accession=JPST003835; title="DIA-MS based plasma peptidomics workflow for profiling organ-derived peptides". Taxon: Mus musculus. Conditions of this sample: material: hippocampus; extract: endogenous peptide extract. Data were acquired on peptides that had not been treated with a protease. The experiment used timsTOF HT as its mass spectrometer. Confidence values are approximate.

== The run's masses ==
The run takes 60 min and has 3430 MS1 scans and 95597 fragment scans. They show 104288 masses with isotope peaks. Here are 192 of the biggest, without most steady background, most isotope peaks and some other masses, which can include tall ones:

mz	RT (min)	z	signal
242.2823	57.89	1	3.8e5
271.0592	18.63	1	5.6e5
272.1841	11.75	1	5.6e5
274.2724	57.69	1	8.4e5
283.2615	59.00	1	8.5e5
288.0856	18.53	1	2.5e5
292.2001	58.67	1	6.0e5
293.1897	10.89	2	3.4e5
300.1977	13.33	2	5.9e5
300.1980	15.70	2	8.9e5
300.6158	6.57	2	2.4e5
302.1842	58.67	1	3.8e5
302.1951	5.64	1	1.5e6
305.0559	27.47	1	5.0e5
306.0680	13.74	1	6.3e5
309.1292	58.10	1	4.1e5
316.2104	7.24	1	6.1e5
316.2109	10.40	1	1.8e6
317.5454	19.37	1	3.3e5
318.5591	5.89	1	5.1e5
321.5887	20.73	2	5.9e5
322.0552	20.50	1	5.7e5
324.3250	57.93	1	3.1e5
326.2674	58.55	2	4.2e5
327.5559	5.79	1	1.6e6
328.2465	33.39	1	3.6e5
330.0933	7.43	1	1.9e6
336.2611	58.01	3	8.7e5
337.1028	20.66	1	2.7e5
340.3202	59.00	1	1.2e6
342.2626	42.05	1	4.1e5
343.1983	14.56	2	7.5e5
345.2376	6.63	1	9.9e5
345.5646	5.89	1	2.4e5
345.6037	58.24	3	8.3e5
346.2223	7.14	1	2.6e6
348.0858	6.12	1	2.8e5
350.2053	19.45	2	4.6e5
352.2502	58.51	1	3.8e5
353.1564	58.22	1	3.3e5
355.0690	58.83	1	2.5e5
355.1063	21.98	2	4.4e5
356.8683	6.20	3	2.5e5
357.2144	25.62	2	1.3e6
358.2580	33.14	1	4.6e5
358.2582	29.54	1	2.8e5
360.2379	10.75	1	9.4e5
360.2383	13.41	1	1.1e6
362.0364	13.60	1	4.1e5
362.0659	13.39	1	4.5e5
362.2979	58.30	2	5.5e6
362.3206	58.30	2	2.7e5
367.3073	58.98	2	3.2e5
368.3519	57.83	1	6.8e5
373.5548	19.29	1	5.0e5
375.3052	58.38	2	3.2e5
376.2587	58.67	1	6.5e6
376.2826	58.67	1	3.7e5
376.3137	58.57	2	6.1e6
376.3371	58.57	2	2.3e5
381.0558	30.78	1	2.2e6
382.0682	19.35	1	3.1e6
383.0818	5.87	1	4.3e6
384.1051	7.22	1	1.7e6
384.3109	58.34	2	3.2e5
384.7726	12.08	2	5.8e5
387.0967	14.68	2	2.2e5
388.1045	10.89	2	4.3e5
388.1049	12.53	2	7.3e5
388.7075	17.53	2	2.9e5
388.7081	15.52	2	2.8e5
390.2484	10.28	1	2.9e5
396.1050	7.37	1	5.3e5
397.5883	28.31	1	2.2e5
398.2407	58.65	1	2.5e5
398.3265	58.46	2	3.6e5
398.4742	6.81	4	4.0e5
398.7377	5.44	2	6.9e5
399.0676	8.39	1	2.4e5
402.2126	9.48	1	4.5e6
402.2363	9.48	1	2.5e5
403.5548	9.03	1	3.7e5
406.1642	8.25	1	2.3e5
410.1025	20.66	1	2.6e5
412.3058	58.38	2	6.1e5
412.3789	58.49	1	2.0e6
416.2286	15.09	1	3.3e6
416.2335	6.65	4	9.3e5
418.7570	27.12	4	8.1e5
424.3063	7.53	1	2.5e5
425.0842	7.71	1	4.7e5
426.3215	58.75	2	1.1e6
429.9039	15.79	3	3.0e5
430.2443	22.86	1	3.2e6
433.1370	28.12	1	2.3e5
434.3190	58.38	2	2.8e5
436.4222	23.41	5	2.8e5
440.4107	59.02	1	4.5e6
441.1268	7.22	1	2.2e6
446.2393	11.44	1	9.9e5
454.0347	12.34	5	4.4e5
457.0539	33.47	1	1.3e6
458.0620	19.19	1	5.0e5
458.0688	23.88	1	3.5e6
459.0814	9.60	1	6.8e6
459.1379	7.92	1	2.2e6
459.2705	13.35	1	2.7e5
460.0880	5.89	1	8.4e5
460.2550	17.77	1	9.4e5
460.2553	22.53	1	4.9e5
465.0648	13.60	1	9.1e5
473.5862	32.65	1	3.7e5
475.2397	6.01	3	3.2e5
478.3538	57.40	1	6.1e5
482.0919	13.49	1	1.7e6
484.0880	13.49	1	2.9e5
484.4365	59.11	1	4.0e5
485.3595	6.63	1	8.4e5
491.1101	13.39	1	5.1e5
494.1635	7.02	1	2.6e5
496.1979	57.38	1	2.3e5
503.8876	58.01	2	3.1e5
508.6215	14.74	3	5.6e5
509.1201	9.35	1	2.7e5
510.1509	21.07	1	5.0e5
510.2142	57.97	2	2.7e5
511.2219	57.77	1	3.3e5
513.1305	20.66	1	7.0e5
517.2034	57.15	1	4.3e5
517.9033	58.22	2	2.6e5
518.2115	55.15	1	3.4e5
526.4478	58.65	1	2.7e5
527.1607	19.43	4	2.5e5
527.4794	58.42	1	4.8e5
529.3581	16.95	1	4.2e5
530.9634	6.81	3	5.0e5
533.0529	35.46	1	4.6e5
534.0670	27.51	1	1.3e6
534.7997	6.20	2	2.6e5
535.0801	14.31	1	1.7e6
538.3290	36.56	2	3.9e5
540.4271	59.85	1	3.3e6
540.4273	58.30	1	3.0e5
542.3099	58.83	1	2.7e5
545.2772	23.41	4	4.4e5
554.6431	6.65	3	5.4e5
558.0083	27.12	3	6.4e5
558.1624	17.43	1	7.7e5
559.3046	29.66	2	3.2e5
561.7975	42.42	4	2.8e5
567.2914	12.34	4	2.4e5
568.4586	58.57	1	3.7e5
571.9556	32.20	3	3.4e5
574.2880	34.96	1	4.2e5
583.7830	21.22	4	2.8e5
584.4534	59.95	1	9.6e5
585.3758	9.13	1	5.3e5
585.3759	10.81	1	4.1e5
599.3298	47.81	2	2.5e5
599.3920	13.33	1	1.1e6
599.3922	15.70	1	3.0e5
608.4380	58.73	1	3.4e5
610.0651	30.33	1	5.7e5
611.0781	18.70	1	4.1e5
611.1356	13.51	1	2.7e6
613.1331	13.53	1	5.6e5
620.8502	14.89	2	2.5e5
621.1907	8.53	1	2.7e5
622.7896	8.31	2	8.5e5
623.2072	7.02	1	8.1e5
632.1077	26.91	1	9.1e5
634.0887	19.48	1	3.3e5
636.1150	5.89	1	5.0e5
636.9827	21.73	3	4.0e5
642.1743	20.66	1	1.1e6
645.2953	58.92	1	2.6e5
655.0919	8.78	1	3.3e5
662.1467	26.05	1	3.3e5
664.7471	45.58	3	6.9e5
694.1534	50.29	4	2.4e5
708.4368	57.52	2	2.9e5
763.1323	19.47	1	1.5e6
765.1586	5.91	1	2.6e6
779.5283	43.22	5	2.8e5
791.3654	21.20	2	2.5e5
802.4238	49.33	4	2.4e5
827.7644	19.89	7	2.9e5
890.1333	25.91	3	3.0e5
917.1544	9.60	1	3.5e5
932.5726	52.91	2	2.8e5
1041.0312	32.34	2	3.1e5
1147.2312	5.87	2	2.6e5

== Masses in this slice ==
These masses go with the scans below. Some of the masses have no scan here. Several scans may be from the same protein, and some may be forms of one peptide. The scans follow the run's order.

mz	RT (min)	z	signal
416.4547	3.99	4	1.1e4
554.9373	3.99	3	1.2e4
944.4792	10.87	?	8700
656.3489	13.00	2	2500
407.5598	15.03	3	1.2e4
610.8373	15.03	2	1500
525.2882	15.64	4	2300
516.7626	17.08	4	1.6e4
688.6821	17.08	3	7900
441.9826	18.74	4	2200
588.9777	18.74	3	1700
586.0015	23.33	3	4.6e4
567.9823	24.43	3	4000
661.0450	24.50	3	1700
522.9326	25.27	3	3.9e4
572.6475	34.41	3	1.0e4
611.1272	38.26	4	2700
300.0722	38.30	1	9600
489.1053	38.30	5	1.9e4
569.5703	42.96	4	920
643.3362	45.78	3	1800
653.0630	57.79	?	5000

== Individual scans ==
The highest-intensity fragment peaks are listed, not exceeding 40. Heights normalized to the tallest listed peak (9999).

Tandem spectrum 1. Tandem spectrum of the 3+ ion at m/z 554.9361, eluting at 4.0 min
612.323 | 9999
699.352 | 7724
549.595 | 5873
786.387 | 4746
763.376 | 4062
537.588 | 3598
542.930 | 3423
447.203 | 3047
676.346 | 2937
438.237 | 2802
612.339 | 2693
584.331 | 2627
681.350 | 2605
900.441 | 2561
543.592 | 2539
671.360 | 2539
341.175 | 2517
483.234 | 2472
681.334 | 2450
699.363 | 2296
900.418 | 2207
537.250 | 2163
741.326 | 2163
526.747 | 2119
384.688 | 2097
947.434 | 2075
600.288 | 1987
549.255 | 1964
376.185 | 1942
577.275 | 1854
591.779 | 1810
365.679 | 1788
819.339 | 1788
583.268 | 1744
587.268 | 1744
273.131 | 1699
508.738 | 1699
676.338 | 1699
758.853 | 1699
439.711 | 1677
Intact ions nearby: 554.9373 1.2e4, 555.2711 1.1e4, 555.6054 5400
Proposed peptides:
#1 AVRGGGGGSSNSTHYQK (99%)
Source protein: Kinesin heavy chain isoform 5C (Kif5c, P28738)
Peak annotations: 438.237 -> y3, 676.338 -> y5, 763.376 -> y6, 583.268 -> y11++, 612.323 -> b8, 699.352 -> b9, 786.387 -> b10, 900.418 -> b11, 758.853 -> b16++, 947.434 -> y8-NH3, 681.350 -> b9-H2O, 341.175 -> b9-H2O++, 384.688 -> b10-H2O++, 584.331 -> a8, 671.360 -> a9, 549.255 -> precursor-NH3+++

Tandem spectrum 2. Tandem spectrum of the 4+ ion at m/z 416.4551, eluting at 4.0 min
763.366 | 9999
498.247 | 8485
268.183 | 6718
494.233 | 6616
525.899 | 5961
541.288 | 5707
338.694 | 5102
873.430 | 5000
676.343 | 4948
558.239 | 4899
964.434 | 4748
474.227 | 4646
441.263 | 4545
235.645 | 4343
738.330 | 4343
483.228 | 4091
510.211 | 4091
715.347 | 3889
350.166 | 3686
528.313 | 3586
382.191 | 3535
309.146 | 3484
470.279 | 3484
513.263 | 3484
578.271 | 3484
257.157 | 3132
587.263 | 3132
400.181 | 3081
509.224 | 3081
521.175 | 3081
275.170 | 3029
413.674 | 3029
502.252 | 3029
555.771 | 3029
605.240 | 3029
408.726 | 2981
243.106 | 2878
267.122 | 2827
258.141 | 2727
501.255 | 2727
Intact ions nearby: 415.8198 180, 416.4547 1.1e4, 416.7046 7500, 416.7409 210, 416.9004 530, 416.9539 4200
Proposed peptides:
#1 AVRGGGGGSSNSTHYQK (90%)
Source protein: Kinesin heavy chain isoform 5C (Kif5c, P28738)
Peak annotations: 275.170 -> y2, 676.343 -> y5, 763.366 -> y6, 382.191 -> y6++, 964.434 -> y8, 441.263 -> b5, 494.233 -> b12++, 258.141 -> y2-NH3, 738.330 -> y15-NH3++

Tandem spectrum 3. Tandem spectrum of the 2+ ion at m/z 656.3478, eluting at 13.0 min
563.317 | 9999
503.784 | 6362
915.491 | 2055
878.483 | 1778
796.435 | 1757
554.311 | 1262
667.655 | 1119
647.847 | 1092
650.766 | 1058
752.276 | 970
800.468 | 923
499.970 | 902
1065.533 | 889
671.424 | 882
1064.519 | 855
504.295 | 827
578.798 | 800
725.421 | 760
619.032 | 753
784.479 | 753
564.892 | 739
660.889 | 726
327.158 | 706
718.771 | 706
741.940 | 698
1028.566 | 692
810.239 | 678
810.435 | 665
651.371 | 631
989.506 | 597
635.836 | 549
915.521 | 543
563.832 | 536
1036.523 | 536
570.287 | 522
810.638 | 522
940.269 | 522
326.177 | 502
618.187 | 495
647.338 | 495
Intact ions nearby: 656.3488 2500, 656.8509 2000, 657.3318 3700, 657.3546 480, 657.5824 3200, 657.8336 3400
Proposed peptides:
#1 GEPIDERGPIKT (99%)
Source protein: ATP synthase F(1) complex catalytic subunit beta, mitochondrial (Atp5f1b, P56480)
Peak annotations: 671.424 -> y6, 800.468 -> y7, 915.491 -> y8, 1028.566 -> y9, 563.317 -> y10++, 1064.519 -> b10, 554.311 -> y10-H2O++, 647.338 -> precursor-H2O++, 647.847 -> precursor-NH3++

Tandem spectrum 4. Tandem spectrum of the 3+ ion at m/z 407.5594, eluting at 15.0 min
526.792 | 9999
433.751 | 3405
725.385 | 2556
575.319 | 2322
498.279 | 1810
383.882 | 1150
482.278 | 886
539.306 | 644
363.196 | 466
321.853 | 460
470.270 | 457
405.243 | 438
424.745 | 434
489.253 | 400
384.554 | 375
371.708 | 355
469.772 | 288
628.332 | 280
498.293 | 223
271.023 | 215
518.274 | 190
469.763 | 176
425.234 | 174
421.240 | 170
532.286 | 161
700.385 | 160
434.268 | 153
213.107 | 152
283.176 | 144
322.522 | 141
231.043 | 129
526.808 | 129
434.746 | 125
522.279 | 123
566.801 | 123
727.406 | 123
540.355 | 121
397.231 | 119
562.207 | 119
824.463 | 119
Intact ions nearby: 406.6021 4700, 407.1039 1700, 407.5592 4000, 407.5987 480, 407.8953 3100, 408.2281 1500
Proposed peptides:
#1 APGGPVPRAGRW (99%)
Source protein: Sortilin (Sort1, Q6PHU5)
Peak annotations: 489.253 -> y4, 371.708 -> y6++, 421.240 -> y7++, 469.772 -> y8++, 498.279 -> y9++, 526.792 -> y10++, 575.319 -> y11++, 383.882 -> y11+++, 628.332 -> y5-NH3, 725.385 -> y6-NH3, 363.196 -> y6-NH3++, 824.463 -> y7-NH3, 518.274 -> y10-NH3++, 566.801 -> y11-NH3++

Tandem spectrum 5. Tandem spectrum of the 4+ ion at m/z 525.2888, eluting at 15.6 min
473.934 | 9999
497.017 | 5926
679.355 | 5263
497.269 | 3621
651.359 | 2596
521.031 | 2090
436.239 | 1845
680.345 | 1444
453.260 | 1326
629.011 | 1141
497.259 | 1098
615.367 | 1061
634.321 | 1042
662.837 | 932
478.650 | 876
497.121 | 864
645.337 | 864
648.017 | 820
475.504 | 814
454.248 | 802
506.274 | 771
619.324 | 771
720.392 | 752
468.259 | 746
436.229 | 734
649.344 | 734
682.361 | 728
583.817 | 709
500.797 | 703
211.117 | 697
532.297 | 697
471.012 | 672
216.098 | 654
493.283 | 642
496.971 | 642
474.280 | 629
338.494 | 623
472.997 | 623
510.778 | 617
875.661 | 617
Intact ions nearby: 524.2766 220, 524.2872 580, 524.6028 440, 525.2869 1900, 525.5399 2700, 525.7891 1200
Proposed peptides:
#1 RGPAAPEPRSAFSAARTRSL (90%)
Source protein: Complement C1q tumor necrosis factor-related protein 4 (C1qtnf4, Q8R066)
Peak annotations: 583.817 -> y11++, 473.934 -> y13+++, 629.011 -> y18+++, 648.017 -> y19+++, 453.260 -> b5, 679.355 -> b7, 619.324 -> b12++, 662.837 -> b13++, 615.367 -> y5-NH3, 436.229 -> b5-NH3, 532.297 -> b6-H2O, 651.359 -> a7, 521.031 -> precursor-NH3++++

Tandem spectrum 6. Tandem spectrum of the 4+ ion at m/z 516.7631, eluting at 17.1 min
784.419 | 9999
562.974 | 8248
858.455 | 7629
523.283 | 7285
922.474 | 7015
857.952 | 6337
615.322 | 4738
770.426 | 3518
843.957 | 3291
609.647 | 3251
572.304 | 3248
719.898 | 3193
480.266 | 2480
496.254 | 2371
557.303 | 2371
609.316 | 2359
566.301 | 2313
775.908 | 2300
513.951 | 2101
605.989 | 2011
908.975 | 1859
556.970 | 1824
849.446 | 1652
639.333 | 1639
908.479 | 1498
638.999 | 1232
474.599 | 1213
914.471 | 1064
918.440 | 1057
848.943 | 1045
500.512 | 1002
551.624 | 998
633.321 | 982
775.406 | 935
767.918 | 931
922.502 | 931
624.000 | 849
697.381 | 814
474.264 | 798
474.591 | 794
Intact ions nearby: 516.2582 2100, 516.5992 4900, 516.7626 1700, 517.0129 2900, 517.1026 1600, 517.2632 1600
Proposed peptides:
#1 QIRQGNTKQRIDEFEAM (90%)
Source protein: Ezrin (Ezr, P26040) (or a close relative)
Peak annotations: 697.381 -> b6, 719.898 -> b12++, 480.266 -> b12+++, 784.419 -> b13++, 523.283 -> b13+++, 857.952 -> b14++, 572.304 -> b14+++, 922.474 -> b15++, 615.322 -> b15+++, 638.999 -> b16+++, 566.301 -> b5-NH3, 775.406 -> b13-H2O++, 775.908 -> b13-NH3++, 848.943 -> b14-H2O++, 849.446 -> b14-NH3++, 639.333 -> b16+++ 13C, 858.455 -> b14++ 13C

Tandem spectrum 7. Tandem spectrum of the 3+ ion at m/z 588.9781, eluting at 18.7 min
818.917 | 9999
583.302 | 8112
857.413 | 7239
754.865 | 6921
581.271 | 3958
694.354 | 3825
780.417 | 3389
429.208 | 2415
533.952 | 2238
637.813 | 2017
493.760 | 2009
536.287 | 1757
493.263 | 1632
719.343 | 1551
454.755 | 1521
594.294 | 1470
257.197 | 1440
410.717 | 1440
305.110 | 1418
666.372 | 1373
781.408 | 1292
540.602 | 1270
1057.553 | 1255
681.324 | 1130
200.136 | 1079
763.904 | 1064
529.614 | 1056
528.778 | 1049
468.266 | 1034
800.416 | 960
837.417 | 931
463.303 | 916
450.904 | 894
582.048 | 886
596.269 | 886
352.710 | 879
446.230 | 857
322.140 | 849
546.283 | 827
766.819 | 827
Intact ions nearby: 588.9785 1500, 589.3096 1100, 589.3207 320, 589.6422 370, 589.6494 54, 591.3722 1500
Proposed peptides:
#1 KKAYSMAKYLRDSGF (99%)
Source protein: Profilin-2 (Pfn2, Q9JJV2)
Peak annotations: 581.271 -> y5, 694.354 -> y6, 857.413 -> y7, 429.208 -> y7++, 493.263 -> y8++, 528.778 -> y9++, 594.294 -> y10++, 637.813 -> y11++, 719.343 -> y12++, 754.865 -> y13++, 818.917 -> y14++, 257.197 -> b2, 780.417 -> b7, 454.755 -> b8++, 536.287 -> b9++, 800.416 -> b14++, 583.302 -> precursor-NH3+++, 322.140 -> int. AYS, 493.760 -> y8++ 13C

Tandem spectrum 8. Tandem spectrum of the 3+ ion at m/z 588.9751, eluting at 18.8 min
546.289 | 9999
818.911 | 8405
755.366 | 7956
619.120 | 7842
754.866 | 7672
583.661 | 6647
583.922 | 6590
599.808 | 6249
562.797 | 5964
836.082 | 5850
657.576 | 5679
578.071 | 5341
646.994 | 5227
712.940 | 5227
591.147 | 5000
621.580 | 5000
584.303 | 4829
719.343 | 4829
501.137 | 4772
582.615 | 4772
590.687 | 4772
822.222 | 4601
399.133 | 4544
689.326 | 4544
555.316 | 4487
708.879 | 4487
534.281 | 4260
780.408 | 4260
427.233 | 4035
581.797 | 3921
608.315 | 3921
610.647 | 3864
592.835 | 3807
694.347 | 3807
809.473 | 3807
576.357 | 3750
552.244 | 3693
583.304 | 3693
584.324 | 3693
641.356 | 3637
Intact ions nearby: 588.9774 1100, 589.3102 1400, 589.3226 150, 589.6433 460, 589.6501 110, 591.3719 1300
Same precursor as scan 7 and at about the same time. Shared peaks include scan 7's b7, y6, y12++, y13++ and y14++.
Proposed peptides:
#1 KKAYSMAKYLRDSGF (90%)
Source protein: Profilin-2 (Pfn2, Q9JJV2)
Peak annotations: 694.347 -> y6, 719.343 -> y12++, 754.866 -> y13++, 818.911 -> y14++, 780.408 -> b7, 592.835 -> b10++, 584.324 -> b10-NH3++, 583.304 -> precursor-NH3+++, 755.366 -> y13++ 13C

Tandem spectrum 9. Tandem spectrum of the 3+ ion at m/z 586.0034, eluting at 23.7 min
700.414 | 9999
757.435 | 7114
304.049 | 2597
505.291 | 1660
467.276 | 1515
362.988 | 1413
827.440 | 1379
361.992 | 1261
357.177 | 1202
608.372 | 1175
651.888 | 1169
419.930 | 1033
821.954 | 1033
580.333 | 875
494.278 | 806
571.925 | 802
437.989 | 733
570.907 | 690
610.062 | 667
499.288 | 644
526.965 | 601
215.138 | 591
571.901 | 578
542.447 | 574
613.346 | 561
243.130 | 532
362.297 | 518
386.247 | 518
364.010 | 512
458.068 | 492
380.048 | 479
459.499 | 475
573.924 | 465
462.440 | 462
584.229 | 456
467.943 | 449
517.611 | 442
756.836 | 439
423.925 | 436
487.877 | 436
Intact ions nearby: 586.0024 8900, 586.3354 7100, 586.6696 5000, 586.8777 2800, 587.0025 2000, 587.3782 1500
Proposed peptides: none found

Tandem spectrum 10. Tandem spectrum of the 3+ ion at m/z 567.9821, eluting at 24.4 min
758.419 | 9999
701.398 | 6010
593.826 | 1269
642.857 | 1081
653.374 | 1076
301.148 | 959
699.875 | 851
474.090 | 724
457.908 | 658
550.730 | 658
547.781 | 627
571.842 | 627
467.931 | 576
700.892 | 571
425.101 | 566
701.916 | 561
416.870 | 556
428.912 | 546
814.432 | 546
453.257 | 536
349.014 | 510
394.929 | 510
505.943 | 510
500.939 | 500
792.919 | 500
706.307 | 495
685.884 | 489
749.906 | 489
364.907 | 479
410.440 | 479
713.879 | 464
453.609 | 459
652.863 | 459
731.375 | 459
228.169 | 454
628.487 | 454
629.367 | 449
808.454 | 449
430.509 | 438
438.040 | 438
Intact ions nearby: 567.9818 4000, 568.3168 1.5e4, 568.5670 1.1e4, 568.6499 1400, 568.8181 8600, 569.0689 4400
Proposed peptides:
#1 SVNPYLQGKRLDNVV (90%)
Source protein: Neuroendocrine protein 7B2 (Scg5, P12961)
Peak annotations: 652.863 -> y11++, 701.398 -> y12++, 467.931 -> y12+++, 758.419 -> y13++, 505.943 -> y13+++, 301.148 -> b3, 792.919 -> b14++, 749.906 -> y13-NH3++

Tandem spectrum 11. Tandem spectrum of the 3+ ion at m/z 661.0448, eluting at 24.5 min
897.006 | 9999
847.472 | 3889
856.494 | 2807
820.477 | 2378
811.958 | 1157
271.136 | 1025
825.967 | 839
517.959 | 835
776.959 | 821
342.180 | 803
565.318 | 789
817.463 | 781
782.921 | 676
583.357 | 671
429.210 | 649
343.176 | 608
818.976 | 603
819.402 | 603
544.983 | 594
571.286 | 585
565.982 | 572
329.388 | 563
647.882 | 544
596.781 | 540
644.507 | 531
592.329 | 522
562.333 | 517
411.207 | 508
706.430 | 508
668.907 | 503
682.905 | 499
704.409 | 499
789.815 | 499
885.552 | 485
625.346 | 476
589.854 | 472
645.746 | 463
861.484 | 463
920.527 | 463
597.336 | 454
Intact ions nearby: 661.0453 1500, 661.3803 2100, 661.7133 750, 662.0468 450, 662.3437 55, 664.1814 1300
Proposed peptides:
#1 AAQASAAPKAGTATGRIVAVIG (90%)
Source protein: ATP synthase F(1) complex catalytic subunit beta, mitochondrial (Atp5f1b, P56480)
Peak annotations: 885.552 -> y9, 776.959 -> y17++, 820.477 -> y18++, 271.136 -> b3, 342.180 -> b4, 429.210 -> b5, 571.286 -> b7, 811.958 -> b18++, 847.472 -> b19++, 897.006 -> b20++, 411.207 -> b5-H2O

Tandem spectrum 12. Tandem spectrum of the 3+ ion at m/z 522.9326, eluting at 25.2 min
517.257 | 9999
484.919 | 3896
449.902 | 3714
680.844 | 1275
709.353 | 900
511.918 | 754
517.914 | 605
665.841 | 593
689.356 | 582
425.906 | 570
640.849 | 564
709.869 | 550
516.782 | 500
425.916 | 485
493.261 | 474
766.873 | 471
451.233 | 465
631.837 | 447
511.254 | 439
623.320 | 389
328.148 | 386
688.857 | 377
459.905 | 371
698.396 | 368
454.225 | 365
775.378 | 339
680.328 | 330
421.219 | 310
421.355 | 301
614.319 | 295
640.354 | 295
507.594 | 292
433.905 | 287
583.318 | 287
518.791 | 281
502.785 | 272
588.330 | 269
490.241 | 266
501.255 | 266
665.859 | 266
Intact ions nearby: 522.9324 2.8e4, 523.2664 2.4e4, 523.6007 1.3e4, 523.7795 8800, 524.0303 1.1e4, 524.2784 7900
Proposed peptides:
#1 [+42.0106]-MNYLRRRLSDSN (60%)
Source protein: Synapsin-1 (Syn1, O88935), if the peptide is right
Peak annotations: 640.354 -> y10++, 516.782 -> b7++, 493.261 -> y8-H2O++, 631.837 -> y10-NH3++, 688.857 -> y11-NH3++, 665.841 -> b10-NH3++, 709.353 -> b11-NH3++, 517.257 -> precursor-NH3+++, 689.356 -> y11-NH3++ 13C

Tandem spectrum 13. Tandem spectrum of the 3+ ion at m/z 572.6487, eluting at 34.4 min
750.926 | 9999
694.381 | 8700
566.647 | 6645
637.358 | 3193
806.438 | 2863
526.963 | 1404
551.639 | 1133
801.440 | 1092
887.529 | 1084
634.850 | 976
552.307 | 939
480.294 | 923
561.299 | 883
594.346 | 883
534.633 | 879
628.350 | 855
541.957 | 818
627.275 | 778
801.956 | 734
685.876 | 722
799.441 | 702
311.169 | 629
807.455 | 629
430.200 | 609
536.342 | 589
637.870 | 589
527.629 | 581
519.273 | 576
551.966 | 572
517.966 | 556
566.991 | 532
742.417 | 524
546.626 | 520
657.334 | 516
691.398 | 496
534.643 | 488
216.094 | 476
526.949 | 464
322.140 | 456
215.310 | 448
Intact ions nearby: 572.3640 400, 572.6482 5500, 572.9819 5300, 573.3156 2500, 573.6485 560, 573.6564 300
Proposed peptides:
#1 NTLNSDLADKARALLT (90%)
Source protein: Synaptojanin-1 (Synj1, Q8CHC4)
Peak annotations: 887.529 -> y8, 637.358 -> y12++, 694.381 -> y13++, 750.926 -> y14++, 801.440 -> y15++, 534.633 -> y15+++, 216.094 -> b2, 628.350 -> y12-H2O++, 685.876 -> y13-NH3++, 742.417 -> y14-NH3++, 311.169 -> b3-H2O, 627.275 -> b6-H2O, 566.647 -> precursor-H2O+++

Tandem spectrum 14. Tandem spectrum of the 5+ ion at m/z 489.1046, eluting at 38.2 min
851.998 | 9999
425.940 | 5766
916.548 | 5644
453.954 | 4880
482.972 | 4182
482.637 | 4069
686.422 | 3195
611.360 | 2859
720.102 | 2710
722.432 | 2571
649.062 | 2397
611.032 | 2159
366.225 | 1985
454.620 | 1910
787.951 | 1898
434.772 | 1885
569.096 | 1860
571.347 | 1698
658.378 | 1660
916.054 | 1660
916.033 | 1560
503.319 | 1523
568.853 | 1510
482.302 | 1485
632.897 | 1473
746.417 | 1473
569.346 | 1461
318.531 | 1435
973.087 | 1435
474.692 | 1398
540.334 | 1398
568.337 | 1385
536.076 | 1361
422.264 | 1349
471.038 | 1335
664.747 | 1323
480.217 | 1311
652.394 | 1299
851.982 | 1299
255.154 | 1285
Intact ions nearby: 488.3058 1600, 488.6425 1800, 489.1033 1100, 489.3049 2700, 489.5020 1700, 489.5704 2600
Proposed peptides:
#1 GLLTILKKMKQKERELRLLM (90%)
Source protein: ADP-ribosylation factor-like protein 2 (Arl2, Q9D0J4)
Peak annotations: 658.378 -> y10++, 722.432 -> y11++, 787.951 -> y12++, 851.998 -> y13++, 568.337 -> y13+++, 916.033 -> y14++, 611.032 -> y14+++, 686.422 -> y16+++, 720.102 -> y17+++

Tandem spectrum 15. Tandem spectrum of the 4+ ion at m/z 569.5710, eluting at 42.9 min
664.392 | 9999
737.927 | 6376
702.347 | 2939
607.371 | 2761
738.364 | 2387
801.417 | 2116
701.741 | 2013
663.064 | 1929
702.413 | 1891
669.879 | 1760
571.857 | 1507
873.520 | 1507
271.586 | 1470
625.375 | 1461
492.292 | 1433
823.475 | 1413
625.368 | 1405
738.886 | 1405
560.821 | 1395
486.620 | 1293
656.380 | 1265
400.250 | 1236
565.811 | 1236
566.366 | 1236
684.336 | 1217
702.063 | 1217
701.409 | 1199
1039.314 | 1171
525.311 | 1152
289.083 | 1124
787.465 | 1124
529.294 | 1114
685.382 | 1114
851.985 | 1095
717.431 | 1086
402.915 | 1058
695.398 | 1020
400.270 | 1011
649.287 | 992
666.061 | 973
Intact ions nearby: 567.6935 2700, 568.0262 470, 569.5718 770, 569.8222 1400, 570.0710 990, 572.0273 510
Proposed peptides:
#1 [+42.0106]-MDLKTAVFNAARDGKLRLLT (99%)
Source protein: Protein fem-1 homolog C (Fem1c, Q8CEF1)
Peak annotations: 571.857 -> y10++, 607.371 -> y11++, 664.392 -> y12++, 737.927 -> y13++, 492.292 -> y13+++, 787.465 -> y14++, 525.311 -> y14+++, 625.368 -> y17+++, 663.064 -> y18+++, 701.409 -> y19+++, 289.083 -> b2, 702.347 -> b6, 801.417 -> b7, 738.364 -> b13++, 684.336 -> b6-H2O, 701.741 -> y19+++ 13C

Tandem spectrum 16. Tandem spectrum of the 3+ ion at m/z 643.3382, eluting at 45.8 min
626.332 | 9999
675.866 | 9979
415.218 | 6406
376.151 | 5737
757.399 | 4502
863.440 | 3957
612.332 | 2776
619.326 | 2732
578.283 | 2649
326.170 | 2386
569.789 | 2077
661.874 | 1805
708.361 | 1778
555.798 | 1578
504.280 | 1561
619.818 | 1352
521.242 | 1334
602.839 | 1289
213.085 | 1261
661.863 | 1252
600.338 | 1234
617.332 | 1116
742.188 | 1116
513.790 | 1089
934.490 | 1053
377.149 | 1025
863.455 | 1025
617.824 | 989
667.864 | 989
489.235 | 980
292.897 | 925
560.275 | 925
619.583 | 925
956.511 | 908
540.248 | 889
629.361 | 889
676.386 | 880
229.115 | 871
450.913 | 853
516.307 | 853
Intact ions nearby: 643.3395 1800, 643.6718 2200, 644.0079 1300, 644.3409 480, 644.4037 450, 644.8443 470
Proposed peptides:
#1 HGKYITFSGFLVYPDLA (90%)
Source protein: Complement C1q tumor necrosis factor-related protein 4 (C1qtnf4, Q8R066)
Peak annotations: 415.218 -> y4, 578.283 -> y5, 569.789 -> b10++, 626.332 -> b11++, 675.866 -> b12++, 757.399 -> b13++, 863.440 -> b15++, 560.275 -> y5-H2O, 617.332 -> b11-H2O++, 617.824 -> b11-NH3++, 326.170 -> int. PDL, 376.151 -> int. YPD, 489.235 -> int. YPDL

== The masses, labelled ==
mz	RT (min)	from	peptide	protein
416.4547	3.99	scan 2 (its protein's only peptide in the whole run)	AVRGGGGGSSNSTHYQK	Kif5c (rests on one peptide)
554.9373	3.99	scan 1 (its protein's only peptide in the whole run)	AVRGGGGGSSNSTHYQK	Kif5c (rests on one peptide)
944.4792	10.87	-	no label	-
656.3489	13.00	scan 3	GEPIDERGPIKT	Atp5f1b
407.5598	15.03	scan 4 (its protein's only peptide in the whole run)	APGGPVPRAGRW	Sort1 (rests on one peptide)
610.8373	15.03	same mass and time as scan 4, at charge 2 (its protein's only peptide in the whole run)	APGGPVPRAGRW	Sort1 (rests on one peptide)
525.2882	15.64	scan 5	RGPAAPEPRSAFSAARTRSL	C1qtnf4
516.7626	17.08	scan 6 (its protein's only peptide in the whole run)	QIRQGNTKQRIDEFEAM	Ezr (or a close relative) (rests on one peptide)
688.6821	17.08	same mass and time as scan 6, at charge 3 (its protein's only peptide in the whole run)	QIRQGNTKQRIDEFEAM	Ezr (or a close relative) (rests on one peptide)
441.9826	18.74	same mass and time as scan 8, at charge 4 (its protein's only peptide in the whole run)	KKAYSMAKYLRDSGF	Pfn2 (rests on one peptide)
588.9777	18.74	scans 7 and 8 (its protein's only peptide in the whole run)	KKAYSMAKYLRDSGF	Pfn2 (rests on one peptide)
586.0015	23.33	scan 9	no label	-
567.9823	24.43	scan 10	SVNPYLQGKRLDNVV	Scg5
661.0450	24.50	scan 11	AAQASAAPKAGTATGRIVAVIG	Atp5f1b
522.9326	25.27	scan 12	[+42.0106]-MNYLRRRLSDSN (uncertain)	Syn1, if the peptide is right
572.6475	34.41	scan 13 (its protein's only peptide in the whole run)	NTLNSDLADKARALLT	Synj1 (rests on one peptide)
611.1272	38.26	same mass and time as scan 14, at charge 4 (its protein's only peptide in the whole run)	GLLTILKKMKQKERELRLLM	Arl2 (rests on one peptide)
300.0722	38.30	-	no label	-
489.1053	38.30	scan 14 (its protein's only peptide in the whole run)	GLLTILKKMKQKERELRLLM	Arl2 (rests on one peptide)
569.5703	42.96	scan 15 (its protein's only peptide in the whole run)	[+42.0106]-MDLKTAVFNAARDGKLRLLT	Fem1c (rests on one peptide)
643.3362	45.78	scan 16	HGKYITFSGFLVYPDLA	C1qtnf4
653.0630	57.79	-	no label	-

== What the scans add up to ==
- Scans 3 and 11: 2 peptides of ATP synthase F(1) complex catalytic subunit beta, mitochondrial (Atp5f1b, P56480). These scans cover residues 47-68 and 149-160 of its 529 residues.
- Scans 5 and 16: 2 peptides of Complement C1q tumor necrosis factor-related protein 4 (C1qtnf4, Q8R066). These scans cover residues 166-185 and 298-314 of its 326 residues.